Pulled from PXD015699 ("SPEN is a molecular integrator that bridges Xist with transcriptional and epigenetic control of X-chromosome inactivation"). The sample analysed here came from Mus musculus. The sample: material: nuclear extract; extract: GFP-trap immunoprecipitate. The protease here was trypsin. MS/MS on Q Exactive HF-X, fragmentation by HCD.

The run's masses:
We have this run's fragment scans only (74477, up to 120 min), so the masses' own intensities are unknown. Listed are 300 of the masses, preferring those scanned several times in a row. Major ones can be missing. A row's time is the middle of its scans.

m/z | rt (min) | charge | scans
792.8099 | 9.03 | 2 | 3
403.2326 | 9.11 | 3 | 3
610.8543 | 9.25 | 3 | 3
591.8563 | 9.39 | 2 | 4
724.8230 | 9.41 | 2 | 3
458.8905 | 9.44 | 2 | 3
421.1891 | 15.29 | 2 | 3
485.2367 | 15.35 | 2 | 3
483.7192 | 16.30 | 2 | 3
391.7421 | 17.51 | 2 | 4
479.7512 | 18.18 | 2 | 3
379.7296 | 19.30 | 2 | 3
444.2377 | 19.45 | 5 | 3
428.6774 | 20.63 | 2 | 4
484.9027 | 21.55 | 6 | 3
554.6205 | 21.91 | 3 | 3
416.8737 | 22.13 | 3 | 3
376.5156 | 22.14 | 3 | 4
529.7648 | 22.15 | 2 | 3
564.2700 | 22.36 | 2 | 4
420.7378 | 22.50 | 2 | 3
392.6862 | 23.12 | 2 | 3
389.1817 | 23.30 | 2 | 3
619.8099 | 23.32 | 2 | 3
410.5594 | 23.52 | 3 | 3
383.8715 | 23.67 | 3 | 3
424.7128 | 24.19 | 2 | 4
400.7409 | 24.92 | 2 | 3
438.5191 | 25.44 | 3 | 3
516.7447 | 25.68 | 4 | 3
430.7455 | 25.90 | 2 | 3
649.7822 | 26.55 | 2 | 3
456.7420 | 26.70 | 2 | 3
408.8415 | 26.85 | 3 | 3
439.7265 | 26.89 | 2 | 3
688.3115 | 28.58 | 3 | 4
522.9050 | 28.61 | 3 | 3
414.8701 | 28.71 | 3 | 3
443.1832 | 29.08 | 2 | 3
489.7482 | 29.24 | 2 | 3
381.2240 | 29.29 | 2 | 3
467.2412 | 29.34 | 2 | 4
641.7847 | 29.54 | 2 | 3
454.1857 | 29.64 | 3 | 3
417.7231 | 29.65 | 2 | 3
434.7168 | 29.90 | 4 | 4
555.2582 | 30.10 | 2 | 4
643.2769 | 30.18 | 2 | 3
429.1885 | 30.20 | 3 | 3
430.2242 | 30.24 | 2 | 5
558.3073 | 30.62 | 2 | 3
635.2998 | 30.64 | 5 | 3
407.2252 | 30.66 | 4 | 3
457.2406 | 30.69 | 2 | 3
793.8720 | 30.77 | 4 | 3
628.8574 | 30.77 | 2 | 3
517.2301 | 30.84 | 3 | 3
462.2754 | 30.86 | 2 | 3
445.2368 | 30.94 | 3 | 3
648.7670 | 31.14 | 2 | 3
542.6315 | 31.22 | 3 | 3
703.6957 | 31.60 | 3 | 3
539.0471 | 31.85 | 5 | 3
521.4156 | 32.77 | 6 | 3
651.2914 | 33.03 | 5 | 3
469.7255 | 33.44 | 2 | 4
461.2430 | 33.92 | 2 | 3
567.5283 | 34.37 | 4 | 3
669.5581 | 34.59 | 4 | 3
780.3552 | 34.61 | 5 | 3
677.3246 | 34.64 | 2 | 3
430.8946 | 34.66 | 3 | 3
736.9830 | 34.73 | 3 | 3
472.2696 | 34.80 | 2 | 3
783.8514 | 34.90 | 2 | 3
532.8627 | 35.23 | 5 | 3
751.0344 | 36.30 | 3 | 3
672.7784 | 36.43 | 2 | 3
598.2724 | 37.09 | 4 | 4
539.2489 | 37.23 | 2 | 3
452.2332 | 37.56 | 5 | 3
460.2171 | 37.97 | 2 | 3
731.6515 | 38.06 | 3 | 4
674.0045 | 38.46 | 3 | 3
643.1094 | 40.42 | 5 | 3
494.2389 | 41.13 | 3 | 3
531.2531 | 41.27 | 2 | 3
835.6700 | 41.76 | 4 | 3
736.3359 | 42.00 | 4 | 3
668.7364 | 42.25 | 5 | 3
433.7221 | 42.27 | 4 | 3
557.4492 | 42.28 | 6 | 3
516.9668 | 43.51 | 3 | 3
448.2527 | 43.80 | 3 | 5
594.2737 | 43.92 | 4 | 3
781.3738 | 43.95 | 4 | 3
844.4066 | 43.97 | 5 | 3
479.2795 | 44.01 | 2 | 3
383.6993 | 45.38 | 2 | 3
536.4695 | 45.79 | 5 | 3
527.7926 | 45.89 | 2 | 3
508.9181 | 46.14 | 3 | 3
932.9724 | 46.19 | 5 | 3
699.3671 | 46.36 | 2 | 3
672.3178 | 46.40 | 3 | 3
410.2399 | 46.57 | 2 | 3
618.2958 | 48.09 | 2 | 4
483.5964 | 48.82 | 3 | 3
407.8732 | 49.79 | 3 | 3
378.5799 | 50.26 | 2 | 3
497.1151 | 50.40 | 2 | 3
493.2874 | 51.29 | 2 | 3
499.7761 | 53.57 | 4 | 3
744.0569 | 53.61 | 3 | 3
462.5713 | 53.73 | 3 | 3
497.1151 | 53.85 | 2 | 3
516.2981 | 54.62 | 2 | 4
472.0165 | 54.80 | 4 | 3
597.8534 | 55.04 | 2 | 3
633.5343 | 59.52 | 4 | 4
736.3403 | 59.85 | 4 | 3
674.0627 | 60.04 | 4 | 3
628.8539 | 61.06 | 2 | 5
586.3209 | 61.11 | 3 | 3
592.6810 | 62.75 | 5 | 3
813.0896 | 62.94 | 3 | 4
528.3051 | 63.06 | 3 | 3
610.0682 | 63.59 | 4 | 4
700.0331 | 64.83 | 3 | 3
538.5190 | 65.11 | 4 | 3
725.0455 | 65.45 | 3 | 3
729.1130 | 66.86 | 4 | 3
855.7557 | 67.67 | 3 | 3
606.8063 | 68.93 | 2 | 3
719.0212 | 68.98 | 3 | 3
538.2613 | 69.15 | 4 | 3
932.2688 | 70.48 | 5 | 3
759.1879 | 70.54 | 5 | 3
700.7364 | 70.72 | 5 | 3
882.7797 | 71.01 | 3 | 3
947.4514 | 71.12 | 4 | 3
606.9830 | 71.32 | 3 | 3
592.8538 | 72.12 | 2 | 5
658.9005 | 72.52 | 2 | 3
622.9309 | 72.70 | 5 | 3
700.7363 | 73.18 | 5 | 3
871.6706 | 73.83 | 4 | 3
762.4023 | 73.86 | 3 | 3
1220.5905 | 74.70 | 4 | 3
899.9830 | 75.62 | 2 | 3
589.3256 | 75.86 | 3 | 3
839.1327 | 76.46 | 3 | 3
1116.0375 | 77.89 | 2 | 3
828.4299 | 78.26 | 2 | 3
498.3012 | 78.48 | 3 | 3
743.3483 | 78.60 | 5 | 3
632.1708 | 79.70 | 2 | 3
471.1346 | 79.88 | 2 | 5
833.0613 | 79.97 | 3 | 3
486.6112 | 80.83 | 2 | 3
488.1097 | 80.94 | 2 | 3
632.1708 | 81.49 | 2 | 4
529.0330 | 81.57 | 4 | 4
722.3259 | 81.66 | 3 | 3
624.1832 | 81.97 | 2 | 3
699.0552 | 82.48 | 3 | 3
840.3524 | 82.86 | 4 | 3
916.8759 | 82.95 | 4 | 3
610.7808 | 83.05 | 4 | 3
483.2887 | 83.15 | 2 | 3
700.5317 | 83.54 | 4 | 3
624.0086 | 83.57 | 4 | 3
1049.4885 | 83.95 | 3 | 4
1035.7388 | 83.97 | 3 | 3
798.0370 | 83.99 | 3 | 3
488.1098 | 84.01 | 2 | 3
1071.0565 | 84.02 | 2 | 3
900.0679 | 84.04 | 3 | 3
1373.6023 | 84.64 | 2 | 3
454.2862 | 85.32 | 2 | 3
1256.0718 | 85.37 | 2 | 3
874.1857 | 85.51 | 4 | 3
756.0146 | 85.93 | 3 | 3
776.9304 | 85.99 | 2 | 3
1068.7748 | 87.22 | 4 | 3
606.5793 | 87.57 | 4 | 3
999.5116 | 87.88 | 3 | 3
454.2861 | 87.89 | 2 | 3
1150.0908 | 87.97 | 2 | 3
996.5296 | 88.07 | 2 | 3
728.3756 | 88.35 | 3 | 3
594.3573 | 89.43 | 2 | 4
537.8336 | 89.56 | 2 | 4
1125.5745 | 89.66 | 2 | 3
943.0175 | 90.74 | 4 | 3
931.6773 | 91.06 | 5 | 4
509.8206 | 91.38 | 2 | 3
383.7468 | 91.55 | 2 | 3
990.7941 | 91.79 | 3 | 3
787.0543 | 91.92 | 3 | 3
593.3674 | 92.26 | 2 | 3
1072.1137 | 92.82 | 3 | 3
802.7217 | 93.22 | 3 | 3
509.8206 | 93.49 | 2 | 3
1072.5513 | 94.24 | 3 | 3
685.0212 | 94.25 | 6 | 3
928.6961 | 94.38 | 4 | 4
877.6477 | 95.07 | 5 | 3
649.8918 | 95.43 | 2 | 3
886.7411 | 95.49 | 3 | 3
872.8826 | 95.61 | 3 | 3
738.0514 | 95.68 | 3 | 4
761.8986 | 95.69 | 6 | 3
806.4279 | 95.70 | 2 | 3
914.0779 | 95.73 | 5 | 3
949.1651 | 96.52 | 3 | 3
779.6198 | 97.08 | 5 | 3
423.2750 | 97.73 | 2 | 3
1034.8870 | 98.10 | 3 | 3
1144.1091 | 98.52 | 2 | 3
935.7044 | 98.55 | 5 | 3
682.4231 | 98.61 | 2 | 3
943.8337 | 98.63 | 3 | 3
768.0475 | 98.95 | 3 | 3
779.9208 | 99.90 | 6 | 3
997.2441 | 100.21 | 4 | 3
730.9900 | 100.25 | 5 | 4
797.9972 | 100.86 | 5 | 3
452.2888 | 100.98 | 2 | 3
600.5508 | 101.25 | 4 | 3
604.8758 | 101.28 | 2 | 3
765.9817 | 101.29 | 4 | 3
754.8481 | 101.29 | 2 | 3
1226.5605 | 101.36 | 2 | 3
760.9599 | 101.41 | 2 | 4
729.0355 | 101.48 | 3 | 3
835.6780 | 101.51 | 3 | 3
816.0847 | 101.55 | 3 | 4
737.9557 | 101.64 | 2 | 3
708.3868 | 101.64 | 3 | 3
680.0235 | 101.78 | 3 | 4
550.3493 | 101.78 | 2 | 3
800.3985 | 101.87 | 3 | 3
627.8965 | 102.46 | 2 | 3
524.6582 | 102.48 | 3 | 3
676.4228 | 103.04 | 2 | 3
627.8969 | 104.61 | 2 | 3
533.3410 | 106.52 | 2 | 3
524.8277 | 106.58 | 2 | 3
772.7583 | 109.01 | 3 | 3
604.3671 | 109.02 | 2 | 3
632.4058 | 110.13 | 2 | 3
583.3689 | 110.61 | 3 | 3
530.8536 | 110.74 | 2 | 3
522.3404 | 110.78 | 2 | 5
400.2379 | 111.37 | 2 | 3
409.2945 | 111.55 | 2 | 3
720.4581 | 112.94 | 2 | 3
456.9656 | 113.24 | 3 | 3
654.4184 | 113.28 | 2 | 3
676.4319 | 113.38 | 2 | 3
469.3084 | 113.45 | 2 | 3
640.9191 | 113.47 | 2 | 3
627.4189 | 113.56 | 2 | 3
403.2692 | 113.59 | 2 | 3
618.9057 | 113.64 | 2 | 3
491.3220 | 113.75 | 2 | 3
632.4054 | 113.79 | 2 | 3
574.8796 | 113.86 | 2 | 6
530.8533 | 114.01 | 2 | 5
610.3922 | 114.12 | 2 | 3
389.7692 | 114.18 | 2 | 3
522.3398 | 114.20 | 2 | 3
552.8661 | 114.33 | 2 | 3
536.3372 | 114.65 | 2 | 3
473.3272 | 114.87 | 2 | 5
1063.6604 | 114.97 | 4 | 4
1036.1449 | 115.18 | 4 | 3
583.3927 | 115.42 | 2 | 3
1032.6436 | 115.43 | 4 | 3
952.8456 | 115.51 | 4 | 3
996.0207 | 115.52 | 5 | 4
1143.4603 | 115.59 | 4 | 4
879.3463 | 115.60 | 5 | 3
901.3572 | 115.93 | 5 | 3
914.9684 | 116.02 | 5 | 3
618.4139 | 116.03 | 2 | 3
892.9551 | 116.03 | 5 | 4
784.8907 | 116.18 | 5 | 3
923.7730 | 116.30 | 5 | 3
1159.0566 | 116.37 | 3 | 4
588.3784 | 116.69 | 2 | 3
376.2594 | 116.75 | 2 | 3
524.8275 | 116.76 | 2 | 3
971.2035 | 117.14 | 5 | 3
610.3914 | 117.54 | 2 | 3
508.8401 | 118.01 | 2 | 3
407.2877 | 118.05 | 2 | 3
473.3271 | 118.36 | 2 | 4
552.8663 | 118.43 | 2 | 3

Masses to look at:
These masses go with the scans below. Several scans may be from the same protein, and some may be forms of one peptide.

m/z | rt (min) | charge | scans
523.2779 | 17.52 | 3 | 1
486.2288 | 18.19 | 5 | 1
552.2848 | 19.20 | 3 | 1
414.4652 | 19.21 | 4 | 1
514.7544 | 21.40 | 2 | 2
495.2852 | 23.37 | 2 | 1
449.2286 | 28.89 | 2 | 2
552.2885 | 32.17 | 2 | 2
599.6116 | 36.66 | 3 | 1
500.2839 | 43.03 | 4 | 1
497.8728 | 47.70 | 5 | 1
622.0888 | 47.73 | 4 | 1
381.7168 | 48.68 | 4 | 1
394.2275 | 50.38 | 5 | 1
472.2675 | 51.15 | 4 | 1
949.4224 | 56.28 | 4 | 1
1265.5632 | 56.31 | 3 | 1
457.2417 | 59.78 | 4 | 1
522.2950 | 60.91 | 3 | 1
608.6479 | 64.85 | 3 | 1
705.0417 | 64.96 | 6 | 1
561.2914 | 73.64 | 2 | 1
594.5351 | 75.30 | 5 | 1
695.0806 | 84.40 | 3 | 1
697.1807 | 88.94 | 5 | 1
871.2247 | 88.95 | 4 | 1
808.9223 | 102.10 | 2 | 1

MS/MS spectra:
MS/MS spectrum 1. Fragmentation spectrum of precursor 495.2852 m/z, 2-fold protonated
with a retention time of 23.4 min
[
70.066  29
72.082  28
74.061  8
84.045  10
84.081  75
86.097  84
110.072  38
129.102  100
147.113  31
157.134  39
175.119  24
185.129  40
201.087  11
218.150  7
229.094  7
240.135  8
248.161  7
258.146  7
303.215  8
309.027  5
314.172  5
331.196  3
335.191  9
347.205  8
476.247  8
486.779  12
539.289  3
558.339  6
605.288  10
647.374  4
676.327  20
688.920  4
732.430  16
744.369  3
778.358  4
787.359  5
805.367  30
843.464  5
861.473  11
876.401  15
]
Putative IDs:
#1 KEGLQVSTK (prob. 0.99)
Protein: Mediator of RNA polymerase II transcription subunit 12 (Med12, A2AGH6)
Peak labels:
m/z 129.102: y1-H2O
m/z 86.097: immonium L/I
m/z 84.081: immonium K-NH3
m/z 147.113: y1
m/z 72.082: immonium V
m/z 732.430: y7
m/z 486.779: prec-NH3++
m/z 861.473: y8
m/z 84.045: immonium E-H2O
m/z 335.191: y3
m/z 240.135: b2-H2O
m/z 74.061: immonium T
m/z 248.161: y2
m/z 258.146: b2
m/z 843.464: b8
m/z 539.289: b5-NH3
Another precursor seems to contribute: LAEAEETAR (2+, m/z 495.25): y1 175.119, b2 185.129, b3 314.172, y3 347.205, y4 476.247, y5 605.288, y6 676.327, y7 805.367

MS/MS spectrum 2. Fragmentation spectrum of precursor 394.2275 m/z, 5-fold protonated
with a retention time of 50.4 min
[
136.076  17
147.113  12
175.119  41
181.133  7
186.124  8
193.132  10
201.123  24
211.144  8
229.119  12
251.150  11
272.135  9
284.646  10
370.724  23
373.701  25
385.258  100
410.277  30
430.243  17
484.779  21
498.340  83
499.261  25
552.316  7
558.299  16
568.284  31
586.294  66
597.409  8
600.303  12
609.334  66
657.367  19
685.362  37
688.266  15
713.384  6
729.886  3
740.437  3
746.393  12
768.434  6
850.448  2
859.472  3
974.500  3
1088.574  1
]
Putative IDs:
#1 KIPAVGGKELDLHGLYTR (prob. 0.90)
Protein: AT-rich interactive domain-containing protein 2 (Arid2, E9Q7E2)
Peak labels:
m/z 609.334: y5
m/z 175.119: y1
m/z 410.277: b4
m/z 373.701: y6++
m/z 136.076: immonium Y
m/z 430.243: y7++
m/z 600.303: y10-NH3++
m/z 746.393: y6
m/z 552.316: y4
m/z 974.500: y8
m/z 859.472: y7
m/z 729.886: y13++

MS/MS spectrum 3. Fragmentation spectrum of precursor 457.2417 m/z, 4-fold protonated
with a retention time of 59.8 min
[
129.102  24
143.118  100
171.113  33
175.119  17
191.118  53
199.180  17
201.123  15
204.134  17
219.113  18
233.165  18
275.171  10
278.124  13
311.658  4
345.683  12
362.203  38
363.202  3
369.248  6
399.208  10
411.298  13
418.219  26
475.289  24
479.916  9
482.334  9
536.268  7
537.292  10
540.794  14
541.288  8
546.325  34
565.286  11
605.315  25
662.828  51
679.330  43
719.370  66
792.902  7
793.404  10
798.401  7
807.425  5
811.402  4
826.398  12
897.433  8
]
Putative IDs:
#1 GLAFLDELRQFHHSR (prob. 0.99)
Protein: AT-rich interactive domain-containing protein 2 (Arid2, E9Q7E2)
Peak labels:
m/z 143.118: a2
m/z 719.370: y11++
m/z 191.118: internal AF-CO
m/z 662.828: y10++
m/z 171.113: b2
m/z 605.315: y9++
m/z 219.113: internal AF
m/z 175.119: y1
m/z 540.794: y8++
m/z 399.208: y3
m/z 793.404: y12++ M+1
m/z 479.916: y11+++
m/z 792.902: y12++
m/z 536.268: y4
m/z 811.402: y6
Another precursor seems to contribute: RGFGFGGFAISAGK (3+, m/z 457.91): y2 204.134, y3 275.171, y4 362.203, b4 418.219, y5 475.289, y6 546.325, b5 565.286, b7 679.330, b8 826.398, b9 897.433

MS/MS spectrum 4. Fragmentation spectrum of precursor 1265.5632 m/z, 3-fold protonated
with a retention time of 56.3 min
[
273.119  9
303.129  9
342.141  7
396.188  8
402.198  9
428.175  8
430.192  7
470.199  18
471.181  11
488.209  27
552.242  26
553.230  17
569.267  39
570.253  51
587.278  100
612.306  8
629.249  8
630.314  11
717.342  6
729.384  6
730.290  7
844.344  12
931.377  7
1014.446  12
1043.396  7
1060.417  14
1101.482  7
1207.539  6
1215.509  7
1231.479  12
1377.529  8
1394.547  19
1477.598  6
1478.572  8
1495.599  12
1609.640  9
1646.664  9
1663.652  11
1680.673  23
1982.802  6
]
Putative IDs:
#1 ANSSQVPSNESNTNSEGNYTNASTNSTSVTSSTATVVS (prob. 0.60)
Protein: Recombining binding protein suppressor of hairless (Rbpj, P31266), if the peptide is right
Peak labels:
m/z 587.278: b6
m/z 570.253: b6-NH3
m/z 569.267: b6-H2O
m/z 488.209: b5
m/z 470.199: b5-H2O
m/z 1014.446: b10
m/z 471.181: b5-NH3
m/z 1646.664: b16
m/z 303.129: internal SSQ
m/z 273.119: b3
m/z 402.198: internal SSQV
m/z 428.175: internal PSNE
m/z 629.249: internal PSNESN
m/z 342.141: b4-H2O
m/z 1101.482: b11
m/z 1215.509: b12

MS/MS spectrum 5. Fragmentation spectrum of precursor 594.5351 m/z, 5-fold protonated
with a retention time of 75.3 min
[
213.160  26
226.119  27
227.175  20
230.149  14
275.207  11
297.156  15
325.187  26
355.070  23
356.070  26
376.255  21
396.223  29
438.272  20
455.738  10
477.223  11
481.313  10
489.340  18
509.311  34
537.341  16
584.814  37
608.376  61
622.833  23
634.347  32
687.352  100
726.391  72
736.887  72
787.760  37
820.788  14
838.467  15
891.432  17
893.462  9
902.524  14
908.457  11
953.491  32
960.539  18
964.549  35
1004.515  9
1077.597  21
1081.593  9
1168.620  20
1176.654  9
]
Putative IDs:
#1 APQVLVLAPTRELANQVSKDFSDITKK (prob. 0.99)
Protein: Nucleolar RNA helicase 2 (Ddx21, Q9JIK5)
Peak labels:
m/z 726.391: y19+++
m/z 608.376: b6
m/z 787.760: y21+++
m/z 584.814: y10++
m/z 509.311: b5
m/z 953.491: y8
m/z 634.347: y11++
m/z 396.223: b4
m/z 226.119: internal PQ
m/z 213.160: internal VL
m/z 325.187: internal PQV
m/z 376.255: y3
m/z 1168.620: y10
m/z 438.272: internal PQVL
m/z 489.340: y4
m/z 537.341: internal PQVLV
m/z 838.467: y7
m/z 297.156: b3
m/z 820.788: y22+++
m/z 230.149: internal TK
m/z 275.207: y2
m/z 481.313: a5
m/z 1081.593: y9

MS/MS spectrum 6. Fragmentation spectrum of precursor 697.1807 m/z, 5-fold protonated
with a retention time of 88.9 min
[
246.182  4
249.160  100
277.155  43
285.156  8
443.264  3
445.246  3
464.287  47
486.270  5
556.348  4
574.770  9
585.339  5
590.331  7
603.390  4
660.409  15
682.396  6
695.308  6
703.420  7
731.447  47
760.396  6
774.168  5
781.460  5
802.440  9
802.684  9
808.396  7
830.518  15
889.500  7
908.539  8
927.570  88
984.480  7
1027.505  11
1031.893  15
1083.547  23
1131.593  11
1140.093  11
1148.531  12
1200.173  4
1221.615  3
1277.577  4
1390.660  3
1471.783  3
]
Putative IDs:
#1 LYIGNLSDHAGPADLESVFKDAKIPVAGPFLVK (prob. 0.90)
Protein: Insulin-like growth factor 2 mRNA-binding protein 3 (Igf2bp3, Q9CPN8)
Peak labels:
m/z 249.160: a2
m/z 927.570: y9
m/z 731.447: y7
m/z 464.287: y9++
m/z 277.155: b2
m/z 830.518: y8
m/z 660.409: y6
m/z 908.539: y17++
m/z 285.156: internal IGN
m/z 603.390: y5
m/z 246.182: y2
m/z 443.264: internal KDAK
m/z 1221.615: b23++

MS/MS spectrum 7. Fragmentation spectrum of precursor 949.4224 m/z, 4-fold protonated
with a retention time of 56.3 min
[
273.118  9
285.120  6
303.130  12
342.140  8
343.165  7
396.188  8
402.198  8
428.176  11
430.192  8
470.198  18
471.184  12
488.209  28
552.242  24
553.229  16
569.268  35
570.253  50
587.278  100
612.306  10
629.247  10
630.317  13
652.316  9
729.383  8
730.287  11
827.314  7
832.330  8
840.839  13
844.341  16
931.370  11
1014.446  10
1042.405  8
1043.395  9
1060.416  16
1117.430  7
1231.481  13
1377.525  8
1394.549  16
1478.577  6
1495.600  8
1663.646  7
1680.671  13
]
Putative IDs:
#1 ANSSQVPSNESNTNSEGNYTNASTNSTSVTSSTATVVS (prob. 0.60)
Protein: Recombining binding protein suppressor of hairless (Rbpj, P31266), if the peptide is right
Peak labels:
m/z 587.278: b6
m/z 570.253: b6-NH3
m/z 569.268: b6-H2O
m/z 488.209: b5
m/z 470.198: b5-H2O
m/z 303.130: internal SSQ
m/z 471.184: b5-NH3
m/z 428.176: internal PSNE
m/z 1014.446: b10
m/z 273.118: b3
m/z 342.140: b4-H2O
m/z 402.198: internal SSQV
m/z 285.120: internal SSQ-H2O

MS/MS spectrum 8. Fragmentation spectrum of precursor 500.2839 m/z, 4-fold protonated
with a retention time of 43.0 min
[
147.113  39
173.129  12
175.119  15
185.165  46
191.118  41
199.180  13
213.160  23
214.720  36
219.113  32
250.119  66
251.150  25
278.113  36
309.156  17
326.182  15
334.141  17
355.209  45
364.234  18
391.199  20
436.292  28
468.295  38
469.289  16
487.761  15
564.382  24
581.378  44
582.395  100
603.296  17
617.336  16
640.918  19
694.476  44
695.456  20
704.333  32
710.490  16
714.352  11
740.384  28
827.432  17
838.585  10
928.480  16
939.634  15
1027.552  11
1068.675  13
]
Putative IDs:
#1 NYLKERGDQTVLILHAK (prob. 0.90)
Protein: Recombining binding protein suppressor of hairless (Rbpj, P31266)
Peak labels:
m/z 250.119: a2
m/z 355.209: y3
m/z 581.378: y5
m/z 147.113: y1
m/z 468.295: y4
m/z 278.113: b2
m/z 391.199: b3
m/z 364.234: internal ILH
m/z 603.296: b10++

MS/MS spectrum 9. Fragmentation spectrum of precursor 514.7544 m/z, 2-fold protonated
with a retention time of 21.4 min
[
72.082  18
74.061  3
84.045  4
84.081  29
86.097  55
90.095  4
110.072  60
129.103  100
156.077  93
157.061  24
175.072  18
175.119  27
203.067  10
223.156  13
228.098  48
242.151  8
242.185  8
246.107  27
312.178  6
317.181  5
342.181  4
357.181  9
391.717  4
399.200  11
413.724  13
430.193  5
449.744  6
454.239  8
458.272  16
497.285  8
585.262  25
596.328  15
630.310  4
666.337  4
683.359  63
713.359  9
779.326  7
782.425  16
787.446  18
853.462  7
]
Putative IDs:
#1 SDLKADSGVH (prob. 0.99)
Protein: Histone deacetylase complex subunit SAP30 (Sap30, O88574)
Peak labels:
m/z 156.077: y1
m/z 110.072: immonium H
m/z 86.097: immonium L/I
m/z 84.081: immonium K-NH3
m/z 585.262: y6
m/z 72.082: immonium V
m/z 175.072: a2
m/z 413.724: y8++
m/z 399.200: y4
m/z 203.067: b2
m/z 357.181: y7++
m/z 713.359: y7
m/z 630.310: b6

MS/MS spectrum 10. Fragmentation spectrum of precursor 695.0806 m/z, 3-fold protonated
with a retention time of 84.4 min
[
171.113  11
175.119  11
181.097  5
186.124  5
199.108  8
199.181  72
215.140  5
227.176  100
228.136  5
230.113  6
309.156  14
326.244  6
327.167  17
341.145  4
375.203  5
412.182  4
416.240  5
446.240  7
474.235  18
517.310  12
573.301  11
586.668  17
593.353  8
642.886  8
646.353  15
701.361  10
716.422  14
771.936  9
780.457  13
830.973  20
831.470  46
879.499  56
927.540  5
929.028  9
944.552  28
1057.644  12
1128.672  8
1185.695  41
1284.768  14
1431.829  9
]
Putative IDs:
#1 LLVPTQFVGAIIGKEGATIR (prob. 0.99)
Protein: Insulin-like growth factor 2 mRNA-binding protein 3 (Igf2bp3, Q9CPN8)
Peak labels:
m/z 227.176: b2
m/z 199.181: a2
m/z 879.499: y17++
m/z 831.470: y8
m/z 1185.695: y12
m/z 944.552: y9
m/z 830.973: y16++
m/z 474.235: internal PTQF
m/z 327.167: internal PTQ
m/z 586.668: y17+++
m/z 646.353: y6
m/z 716.422: y14++
m/z 309.156: internal PTQ-H2O
m/z 1284.768: y13
m/z 780.457: y15++
m/z 517.310: y5
m/z 1057.644: y10
m/z 175.119: y1
m/z 171.113: internal IG
m/z 573.301: internal PTQFV
m/z 1431.829: y14
m/z 771.936: y15-NH3++
m/z 929.028: y18++
m/z 1128.672: y11
m/z 593.353: y12++
m/z 199.108: internal PT
m/z 642.886: y13++
m/z 326.244: b3
m/z 230.113: internal TQ
m/z 215.140: internal TI
m/z 181.097: internal PT-H2O
m/z 416.240: y8++
m/z 228.136: internal VGA
m/z 375.203: internal QFV
m/z 186.124: y3-H2O++

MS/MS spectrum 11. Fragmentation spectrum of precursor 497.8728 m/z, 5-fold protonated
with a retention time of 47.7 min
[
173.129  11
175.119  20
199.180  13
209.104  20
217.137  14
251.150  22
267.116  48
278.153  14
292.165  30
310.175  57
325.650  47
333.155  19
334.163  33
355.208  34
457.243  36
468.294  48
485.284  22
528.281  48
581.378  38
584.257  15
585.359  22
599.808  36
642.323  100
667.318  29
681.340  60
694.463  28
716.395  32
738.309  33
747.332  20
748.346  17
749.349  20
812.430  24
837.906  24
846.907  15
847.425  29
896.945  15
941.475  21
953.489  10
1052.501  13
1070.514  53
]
Against scan 8, the neutral mass is about 487.22 Da heavier. Shared peaks include scan 8's y3, y4 and y5. Moved by the same mass, divided by the ion's charge: that scan's b10++ to 846.907 (b14++ here).
Putative IDs:
#1 EAMRNYLKERGDQTVLILHAK (prob. 0.90)
Protein: Recombining binding protein suppressor of hairless (Rbpj, P31266)
Peak labels:
m/z 468.294: y4
m/z 581.378: y5
m/z 355.208: y3
m/z 694.463: y6
m/z 837.906: b14-H2O++
m/z 747.332: b6-H2O
m/z 846.907: b14++
m/z 584.257: b5-H2O
Another precursor seems to contribute: MYKEEGLNAFYK (3+, m/z 498.24): y2 310.175, y3 457.243, y4 528.281, y5 642.323, b6 738.309, y7 812.430, y8 941.475, y9 1070.514

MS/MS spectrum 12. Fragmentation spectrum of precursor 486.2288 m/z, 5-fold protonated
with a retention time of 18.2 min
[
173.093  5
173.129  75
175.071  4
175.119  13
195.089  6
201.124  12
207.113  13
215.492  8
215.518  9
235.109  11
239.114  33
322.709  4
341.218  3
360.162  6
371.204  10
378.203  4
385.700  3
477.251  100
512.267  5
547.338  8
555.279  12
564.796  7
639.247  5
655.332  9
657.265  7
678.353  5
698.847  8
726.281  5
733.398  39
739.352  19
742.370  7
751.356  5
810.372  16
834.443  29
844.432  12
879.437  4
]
Putative IDs:
#1 SLGSSHSNSSSSSLTEKDQHHSK (prob. 0.90)
Protein: Protein FAM76B (Fam76b, Q80XP8)
Peak labels:
m/z 173.129: a2
m/z 201.124: b2
m/z 555.279: y9++
m/z 371.204: y3
m/z 655.332: y11++
m/z 698.847: y12++
m/z 742.370: y13++
m/z 751.356: y6
m/z 879.437: y7

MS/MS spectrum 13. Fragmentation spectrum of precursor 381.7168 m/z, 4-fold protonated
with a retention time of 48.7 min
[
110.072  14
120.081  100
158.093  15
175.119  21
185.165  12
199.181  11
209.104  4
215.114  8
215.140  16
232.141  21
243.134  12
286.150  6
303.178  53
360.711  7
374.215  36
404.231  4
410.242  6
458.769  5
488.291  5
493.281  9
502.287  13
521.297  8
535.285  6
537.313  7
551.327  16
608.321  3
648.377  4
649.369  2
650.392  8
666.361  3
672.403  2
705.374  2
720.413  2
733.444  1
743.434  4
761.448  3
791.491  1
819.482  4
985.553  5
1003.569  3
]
Putative IDs:
#1 LEAHIRVPSFAAGR (prob. 0.99)
Protein: Insulin-like growth factor 2 mRNA-binding protein 3 (Igf2bp3, Q9CPN8)
Peak labels:
m/z 120.081: immonium F
m/z 303.178: y3
m/z 374.215: y4
m/z 175.119: y1
m/z 232.141: y2
m/z 215.140: a2
m/z 158.093: y1-NH3
m/z 110.072: immonium H
m/z 502.287: b9++
m/z 243.134: b2
m/z 493.281: b9-H2O++
m/z 215.114: y2-NH3
m/z 360.711: b6++
m/z 537.313: y10++
m/z 286.150: y3-NH3
m/z 410.242: b7++
m/z 458.769: b8++
m/z 985.553: b9-H2O
m/z 819.482: b7
m/z 209.104: internal AH
m/z 404.231: y11+++
m/z 1003.569: b9
m/z 608.321: y6
m/z 666.361: b13-H2O++
m/z 720.413: b6
m/z 705.374: y7
m/z 791.491: a7

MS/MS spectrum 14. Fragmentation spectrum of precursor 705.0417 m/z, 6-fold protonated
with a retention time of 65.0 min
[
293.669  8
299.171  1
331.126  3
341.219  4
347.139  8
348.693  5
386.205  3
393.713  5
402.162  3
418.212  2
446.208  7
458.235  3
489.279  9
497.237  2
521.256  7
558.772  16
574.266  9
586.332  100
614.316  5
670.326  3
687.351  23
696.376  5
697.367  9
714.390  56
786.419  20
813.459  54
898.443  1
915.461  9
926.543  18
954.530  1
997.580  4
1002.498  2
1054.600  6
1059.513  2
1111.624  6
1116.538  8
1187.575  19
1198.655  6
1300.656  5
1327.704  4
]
Putative IDs: no peptide assigned

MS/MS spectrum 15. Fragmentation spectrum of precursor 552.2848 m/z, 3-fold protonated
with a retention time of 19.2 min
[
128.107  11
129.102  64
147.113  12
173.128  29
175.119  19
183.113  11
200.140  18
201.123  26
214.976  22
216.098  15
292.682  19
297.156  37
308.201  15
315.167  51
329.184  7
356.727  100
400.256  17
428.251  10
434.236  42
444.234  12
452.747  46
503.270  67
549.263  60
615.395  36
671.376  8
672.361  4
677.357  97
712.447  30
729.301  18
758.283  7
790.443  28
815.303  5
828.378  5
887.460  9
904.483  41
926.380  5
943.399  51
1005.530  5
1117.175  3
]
Putative IDs:
#1 KGPSEDDVDPPKSRK (prob. 0.90)
Protein: Nucleolar RNA helicase 2 (Ddx21, Q9JIK5)
Peak labels:
m/z 356.727: y6++
m/z 129.102: y1-H2O
m/z 943.399: b9
m/z 615.395: y5
m/z 712.447: y6
m/z 729.301: b7
m/z 308.201: y5++
m/z 147.113: y1
m/z 828.378: b8
m/z 926.380: b9-NH3
Another precursor seems to contribute: VTNIKDGTTR (2+, m/z 552.80): y1 175.119, b2 201.123, b3 315.167, b4 428.251, y4 434.236, y5 549.263, b6 671.376, y6 677.357, y7 790.443, y8 904.483, y9 1005.530

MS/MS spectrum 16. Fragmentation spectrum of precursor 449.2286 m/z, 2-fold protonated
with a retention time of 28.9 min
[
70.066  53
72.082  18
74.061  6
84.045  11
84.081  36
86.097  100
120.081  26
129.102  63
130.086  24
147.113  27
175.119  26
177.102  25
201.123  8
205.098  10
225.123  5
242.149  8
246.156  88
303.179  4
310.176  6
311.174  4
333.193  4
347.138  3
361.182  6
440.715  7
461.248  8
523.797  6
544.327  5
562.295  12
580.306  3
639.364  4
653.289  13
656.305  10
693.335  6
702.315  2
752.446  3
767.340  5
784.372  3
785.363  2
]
Putative IDs:
#1 LQMNTYK (prob. 0.90)
Protein: RNA-binding protein 48 (Rbm48, Q8K2X2)
Peak labels:
m/z 86.097: immonium L/I
m/z 129.102: y1-H2O
m/z 84.081: immonium K-NH3
m/z 147.113: y1
m/z 130.086: y1-NH3
m/z 84.045: immonium Q-NH3
m/z 656.305: y5
m/z 242.149: b2
m/z 440.715: prec-NH3++
m/z 74.061: immonium T
m/z 310.176: y2
m/z 225.123: b2-NH3
m/z 767.340: y6-NH3
m/z 347.138: internal MNT
m/z 784.372: y6

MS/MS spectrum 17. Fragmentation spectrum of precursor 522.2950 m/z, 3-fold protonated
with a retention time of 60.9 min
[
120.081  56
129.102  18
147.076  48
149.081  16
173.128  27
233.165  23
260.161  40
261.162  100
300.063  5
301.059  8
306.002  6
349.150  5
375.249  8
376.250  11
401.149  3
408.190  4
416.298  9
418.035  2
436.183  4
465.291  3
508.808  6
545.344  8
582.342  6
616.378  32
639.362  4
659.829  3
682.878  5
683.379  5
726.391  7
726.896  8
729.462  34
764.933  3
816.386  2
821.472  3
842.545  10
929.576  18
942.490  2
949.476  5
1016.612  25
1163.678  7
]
Putative IDs:
#1 ISSNFSSIIAEKLR (prob. 0.99)
Protein: Mediator of RNA polymerase II transcription subunit 12 (Med12, A2AGH6)
Peak labels:
m/z 120.081: immonium F
m/z 260.161: a3
m/z 729.462: y6
m/z 616.378: y5
m/z 173.128: a2
m/z 1016.612: y9
m/z 929.576: y8
m/z 842.545: y7
m/z 416.298: y3
m/z 726.896: y13++ M+1
m/z 545.344: y4
m/z 1163.678: y10
m/z 726.391: y13++
m/z 508.808: y9++
m/z 582.342: y10++
m/z 683.379: y12++ M+1
m/z 349.150: internal SNF
m/z 682.878: y12++
m/z 436.183: internal SSNF
m/z 639.362: y11++
m/z 465.291: y8++

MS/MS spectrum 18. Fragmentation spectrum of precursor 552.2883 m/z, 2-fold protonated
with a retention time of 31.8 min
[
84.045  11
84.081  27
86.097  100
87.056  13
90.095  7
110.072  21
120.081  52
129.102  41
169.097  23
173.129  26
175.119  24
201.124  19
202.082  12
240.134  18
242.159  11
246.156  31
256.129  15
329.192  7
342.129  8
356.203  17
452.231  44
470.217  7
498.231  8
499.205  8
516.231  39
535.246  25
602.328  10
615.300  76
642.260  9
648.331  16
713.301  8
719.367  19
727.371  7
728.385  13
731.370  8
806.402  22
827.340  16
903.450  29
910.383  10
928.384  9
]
Putative IDs:
#1 VTPSALSSDAR (prob. 0.99)
Protein: AT-rich interactive domain-containing protein 2 (Arid2, E9Q7E2)
Peak labels:
m/z 86.097: immonium L/I
m/z 452.231: y9++
m/z 246.156: y2
m/z 903.450: y9
m/z 173.129: a2
m/z 535.246: y5
m/z 175.119: y1
m/z 806.402: y8
m/z 719.367: y7
m/z 201.124: b2
m/z 648.331: y6
m/z 256.129: internal PSA

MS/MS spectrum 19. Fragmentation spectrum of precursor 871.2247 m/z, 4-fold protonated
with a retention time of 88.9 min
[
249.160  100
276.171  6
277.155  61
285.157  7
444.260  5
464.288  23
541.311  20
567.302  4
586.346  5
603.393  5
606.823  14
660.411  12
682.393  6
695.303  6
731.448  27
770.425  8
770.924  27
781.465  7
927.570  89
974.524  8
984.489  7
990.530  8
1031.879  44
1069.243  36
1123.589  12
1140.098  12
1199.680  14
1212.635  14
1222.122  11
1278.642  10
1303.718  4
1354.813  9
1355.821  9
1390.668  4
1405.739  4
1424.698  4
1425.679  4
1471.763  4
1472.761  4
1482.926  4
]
The same neutral mass as scan 6, in a different charge state and at about the same time. Recurring here: scan 6's b2, y5, y6, y7, y9 and y9++.
Putative IDs:
#1 LYIGNLSDHAGPADLESVFKDAKIPVAGPFLVK (prob. 0.90)
Protein: Insulin-like growth factor 2 mRNA-binding protein 3 (Igf2bp3, Q9CPN8)
Peak labels:
m/z 249.160: a2
m/z 927.570: y9
m/z 277.155: b2
m/z 1069.243: y31+++
m/z 731.448: y7
m/z 464.288: y9++
m/z 1199.680: y23++
m/z 1212.635: b23-H2O++
m/z 660.411: y6
m/z 1123.589: y32+++
m/z 1355.821: y13 M+1
m/z 1354.813: y13
m/z 974.524: y28+++
m/z 285.157: internal IGN
m/z 276.171: internal FK
m/z 603.393: y5
m/z 1303.718: y25++
m/z 1424.698: b14
m/z 1482.926: y14

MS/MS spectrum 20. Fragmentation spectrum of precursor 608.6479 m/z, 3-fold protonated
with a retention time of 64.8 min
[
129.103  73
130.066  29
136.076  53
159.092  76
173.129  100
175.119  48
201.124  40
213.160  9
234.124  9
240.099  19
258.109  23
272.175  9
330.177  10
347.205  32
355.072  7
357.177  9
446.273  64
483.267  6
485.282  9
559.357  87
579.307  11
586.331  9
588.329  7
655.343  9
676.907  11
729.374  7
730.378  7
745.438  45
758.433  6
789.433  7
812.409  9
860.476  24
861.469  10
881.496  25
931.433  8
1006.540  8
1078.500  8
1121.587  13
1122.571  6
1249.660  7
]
Putative IDs:
#1 SLMNQKDNFWLVTAR selected as M+1 (prob. 0.99)
Protein: Mediator of RNA polymerase II transcription subunit 12 (Med12, A2AGH6)
Peak labels:
m/z 173.129: a2
m/z 559.357: y5
m/z 159.092: immonium W
m/z 446.273: y4
m/z 175.119: y1
m/z 745.438: y6
m/z 201.124: b2
m/z 347.205: y3
m/z 579.307: y14+++
m/z 330.177: y3-NH3
m/z 213.160: internal LV
m/z 1078.500: b9
m/z 1006.540: y8
m/z 931.433: b8

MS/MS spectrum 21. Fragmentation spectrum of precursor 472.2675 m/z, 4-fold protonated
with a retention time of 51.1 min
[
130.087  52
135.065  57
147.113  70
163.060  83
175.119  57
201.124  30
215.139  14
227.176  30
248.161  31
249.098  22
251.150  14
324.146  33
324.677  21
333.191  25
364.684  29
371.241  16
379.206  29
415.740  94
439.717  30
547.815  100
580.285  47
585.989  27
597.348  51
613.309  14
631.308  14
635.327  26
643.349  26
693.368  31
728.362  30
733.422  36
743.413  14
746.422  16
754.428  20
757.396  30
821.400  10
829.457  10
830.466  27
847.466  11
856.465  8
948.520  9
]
Putative IDs:
#1 IQHSNIVTLREVFTTK (prob. 0.90)
Protein: PAN2-PAN3 deadenylation complex subunit Pan3 (Pan3, Q640Q5)
Peak labels:
m/z 547.815: y9++
m/z 147.113: y1
m/z 130.087: y1-NH3
m/z 597.348: y10++
m/z 580.285: b5
m/z 693.368: b6
m/z 248.161: y2
m/z 379.206: b3
m/z 754.428: y13++
m/z 371.241: internal TLR

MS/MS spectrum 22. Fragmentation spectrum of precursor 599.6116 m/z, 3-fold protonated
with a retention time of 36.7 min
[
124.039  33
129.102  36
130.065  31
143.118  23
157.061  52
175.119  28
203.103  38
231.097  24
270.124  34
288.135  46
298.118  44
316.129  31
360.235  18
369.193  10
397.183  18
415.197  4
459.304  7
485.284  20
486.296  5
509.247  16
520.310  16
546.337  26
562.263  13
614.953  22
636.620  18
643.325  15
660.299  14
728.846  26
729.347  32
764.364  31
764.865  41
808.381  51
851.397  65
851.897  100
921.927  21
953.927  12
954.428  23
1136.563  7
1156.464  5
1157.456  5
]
Putative IDs:
#1 TEEATEGMEEAVSSKAK (prob. 0.60)
Protein: Nucleolar RNA helicase 2 (Ddx21, Q9JIK5), if the peptide is right
Peak labels:
m/z 203.103: a2
m/z 129.102: y1-H2O
m/z 231.097: b2
m/z 520.310: y5
m/z 1136.563: y11

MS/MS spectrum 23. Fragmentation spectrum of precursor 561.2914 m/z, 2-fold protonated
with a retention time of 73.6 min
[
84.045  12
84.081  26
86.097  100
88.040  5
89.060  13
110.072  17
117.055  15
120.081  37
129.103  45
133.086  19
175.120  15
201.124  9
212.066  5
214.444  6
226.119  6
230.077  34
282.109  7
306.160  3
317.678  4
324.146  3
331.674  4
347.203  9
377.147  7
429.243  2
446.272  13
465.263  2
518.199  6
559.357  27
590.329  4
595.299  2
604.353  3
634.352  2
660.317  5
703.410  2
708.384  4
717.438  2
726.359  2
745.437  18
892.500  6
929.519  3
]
Putative IDs:
#1 DNFWLVTAR (prob. 0.99)
Protein: Mediator of RNA polymerase II transcription subunit 12 (Med12, A2AGH6)
Peak labels:
m/z 86.097: immonium L/I
m/z 120.081: immonium F
m/z 230.077: b2
m/z 559.357: y5
m/z 745.437: y6
m/z 175.120: y1
m/z 446.272: y4
m/z 201.124: internal VT
m/z 347.203: y3
m/z 377.147: b3
m/z 892.500: y7
m/z 88.040: a1
m/z 212.066: b2-H2O
m/z 429.243: y4-NH3

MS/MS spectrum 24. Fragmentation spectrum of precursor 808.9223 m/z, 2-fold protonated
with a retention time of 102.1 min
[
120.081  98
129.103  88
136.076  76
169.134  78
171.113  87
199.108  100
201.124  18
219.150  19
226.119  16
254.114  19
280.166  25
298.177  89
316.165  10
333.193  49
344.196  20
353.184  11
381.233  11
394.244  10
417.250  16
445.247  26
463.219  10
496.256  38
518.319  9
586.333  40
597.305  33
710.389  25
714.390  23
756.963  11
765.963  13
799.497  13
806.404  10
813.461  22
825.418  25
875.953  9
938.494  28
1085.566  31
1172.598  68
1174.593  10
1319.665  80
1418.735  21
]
Putative IDs:
#1 TPVFSFLDLTYWK (prob. 0.99)
Protein: SIN3-HDAC complex-associated factor (Sinhcaf, Q8C8M1)
Peak labels:
m/z 199.108: b2
m/z 120.081: immonium F
m/z 298.177: b3
m/z 129.103: y1-H2O
m/z 171.113: a2
m/z 1319.665: y10
m/z 136.076: immonium Y
m/z 1172.598: y9
m/z 333.193: y2
m/z 496.256: y3
m/z 597.305: y4
m/z 1085.566: y8
m/z 938.494: y7
m/z 445.247: b4
m/z 710.389: y5
m/z 825.418: y6
m/z 280.166: b3-H2O
m/z 1418.735: y11
m/z 344.196: internal PVF
m/z 417.250: a4
m/z 463.219: internal SFLD
m/z 316.165: y2-NH3

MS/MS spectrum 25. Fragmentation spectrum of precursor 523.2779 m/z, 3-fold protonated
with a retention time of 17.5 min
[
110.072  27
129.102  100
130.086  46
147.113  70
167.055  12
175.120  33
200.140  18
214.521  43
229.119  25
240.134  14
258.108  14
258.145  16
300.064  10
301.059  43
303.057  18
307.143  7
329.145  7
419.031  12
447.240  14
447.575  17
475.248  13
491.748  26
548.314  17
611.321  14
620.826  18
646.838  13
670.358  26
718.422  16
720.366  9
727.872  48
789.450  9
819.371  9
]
Putative IDs:
#1 IDVHRKENTGAAEK (prob. 0.99)
Protein: Insulin-like growth factor 2 mRNA-binding protein 3 (Igf2bp3, Q9CPN8)
Peak labels:
m/z 129.102: y1-H2O
m/z 147.113: y1
m/z 727.872: y13++
m/z 130.086: y1-NH3
m/z 110.072: immonium H
m/z 670.358: y12++
m/z 229.119: b2
m/z 620.826: y11++
m/z 258.145: y2-H2O
m/z 611.321: b11++
m/z 447.240: b4-H2O
m/z 475.248: y5
m/z 646.838: b12++
m/z 329.145: internal GAAE

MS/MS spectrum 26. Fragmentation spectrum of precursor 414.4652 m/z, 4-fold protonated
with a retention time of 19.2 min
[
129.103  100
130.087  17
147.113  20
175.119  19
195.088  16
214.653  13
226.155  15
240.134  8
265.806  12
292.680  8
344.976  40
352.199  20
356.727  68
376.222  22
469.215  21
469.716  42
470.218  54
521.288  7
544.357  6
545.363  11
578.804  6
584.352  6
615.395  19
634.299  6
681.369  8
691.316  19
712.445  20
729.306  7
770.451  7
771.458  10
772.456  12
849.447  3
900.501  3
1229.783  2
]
Same neutral mass as scan 15, at another charge and at about the same time. Shared peaks include scan 15's b7, y1, y5, y6 and y6++.
Putative IDs:
#1 KGPSEDDVDPPKSRK (prob. 0.90)
Protein: Nucleolar RNA helicase 2 (Ddx21, Q9JIK5)
Peak labels:
m/z 129.103: y1-H2O
m/z 356.727: y6++
m/z 352.199: b4-H2O
m/z 147.113: y1
m/z 712.445: y6
m/z 615.395: y5
m/z 130.087: y1-NH3
m/z 521.288: y9++
m/z 729.306: b7
m/z 578.804: y10++

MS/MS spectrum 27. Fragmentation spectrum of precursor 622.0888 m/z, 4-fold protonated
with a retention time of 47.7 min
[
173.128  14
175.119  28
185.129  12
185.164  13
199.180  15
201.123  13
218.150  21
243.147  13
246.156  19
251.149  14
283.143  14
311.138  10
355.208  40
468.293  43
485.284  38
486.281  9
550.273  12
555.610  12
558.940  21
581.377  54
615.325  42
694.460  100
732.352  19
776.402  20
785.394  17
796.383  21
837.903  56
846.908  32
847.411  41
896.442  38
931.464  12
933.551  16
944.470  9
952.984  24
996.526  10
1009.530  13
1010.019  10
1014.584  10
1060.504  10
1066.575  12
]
The same neutral mass as scan 11, at another charge and at about the same time. Shared peaks include that scan's b14++, y3, y4, y5 and y6.
Putative IDs:
#1 EAMRNYLKERGDQTVLILHAK (prob. 0.90)
Protein: Recombining binding protein suppressor of hairless (Rbpj, P31266)
Peak labels:
m/z 694.460: y6
m/z 837.903: b14-H2O++
m/z 581.377: y5
m/z 468.293: y4
m/z 847.411: b14++ M+1
m/z 355.208: y3
m/z 896.442: b15++
m/z 846.908: b14++
m/z 952.984: b16++
m/z 796.383: b13++
m/z 218.150: y2
m/z 732.352: b12++
m/z 251.149: internal LH
m/z 201.123: y2-NH3
m/z 1009.530: b17++
m/z 944.470: b16-NH3++

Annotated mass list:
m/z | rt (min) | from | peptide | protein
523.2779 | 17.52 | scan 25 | IDVHRKENTGAAEK | Igf2bp3
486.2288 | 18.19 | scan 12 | SLGSSHSNSSSSSLTEKDQHHSK | Fam76b
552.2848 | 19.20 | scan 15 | KGPSEDDVDPPKSRK | Ddx21
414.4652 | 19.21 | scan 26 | KGPSEDDVDPPKSRK | Ddx21
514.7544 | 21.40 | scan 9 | SDLKADSGVH | Sap30
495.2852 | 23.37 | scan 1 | KEGLQVSTK | Med12
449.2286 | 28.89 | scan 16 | LQMNTYK | Rbm48
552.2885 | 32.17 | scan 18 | VTPSALSSDAR | Arid2
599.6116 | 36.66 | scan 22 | TEEATEGMEEAVSSKAK (uncertain) | Ddx21, if the peptide is right
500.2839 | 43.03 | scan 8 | NYLKERGDQTVLILHAK | Rbpj
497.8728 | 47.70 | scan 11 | EAMRNYLKERGDQTVLILHAK | Rbpj
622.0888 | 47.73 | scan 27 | EAMRNYLKERGDQTVLILHAK | Rbpj
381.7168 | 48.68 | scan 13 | LEAHIRVPSFAAGR | Igf2bp3
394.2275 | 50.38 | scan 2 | KIPAVGGKELDLHGLYTR | Arid2
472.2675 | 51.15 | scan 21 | IQHSNIVTLREVFTTK | Pan3
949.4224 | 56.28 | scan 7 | ANSSQVPSNESNTNSEGNYTNASTNSTSVTSSTATVVS (uncertain) | Rbpj, if the peptide is right
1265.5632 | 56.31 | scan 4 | ANSSQVPSNESNTNSEGNYTNASTNSTSVTSSTATVVS (uncertain) | Rbpj, if the peptide is right
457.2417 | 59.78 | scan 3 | GLAFLDELRQFHHSR | Arid2
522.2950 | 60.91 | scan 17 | ISSNFSSIIAEKLR | Med12
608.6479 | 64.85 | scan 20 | SLMNQKDNFWLVTAR selected as M+1 | Med12
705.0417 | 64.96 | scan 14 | unknown | -
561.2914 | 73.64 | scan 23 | DNFWLVTAR | Med12
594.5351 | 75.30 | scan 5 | APQVLVLAPTRELANQVSKDFSDITKK | Ddx21
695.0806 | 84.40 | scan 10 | LLVPTQFVGAIIGKEGATIR | Igf2bp3
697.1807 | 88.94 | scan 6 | LYIGNLSDHAGPADLESVFKDAKIPVAGPFLVK | Igf2bp3
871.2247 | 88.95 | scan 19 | LYIGNLSDHAGPADLESVFKDAKIPVAGPFLVK | Igf2bp3
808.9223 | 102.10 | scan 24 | TPVFSFLDLTYWK | Sinhcaf

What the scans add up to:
- Scans 1, 17, 20 and 23: 4 peptides of Mediator of RNA polymerase II transcription subunit 12 (Med12, A2AGH6). These scans cover residues 69-82, 94-108 and 1675-1683 of its 2190 residues.
- Scans 2, 3 and 18: 3 peptides of AT-rich interactive domain-containing protein 2 (Arid2, E9Q7E2). These scans cover residues 16-30, 36-53 and 1488-1498 of its 1828 residues.
- Scans 5, 15 and 26: 2 peptides of Nucleolar RNA helicase 2 (Ddx21, Q9JIK5). These scans cover residues 61-75 and 332-358 of its 851 residues. Scan 22 may belong here too.
- Scans 6, 10, 13, 19 and 25: 4 peptides of Insulin-like growth factor 2 mRNA-binding protein 3 (Igf2bp3, Q9CPN8). These scans cover residues 4-36, 200-219, 229-242 and 488-501 of its 579 residues.
- Scans 8, 11 and 27: 2 peptides of Recombining binding protein suppressor of hairless (Rbpj, P31266). These scans cover residues 60-80 of its 526 residues. Scans 4 and 7 may belong here too.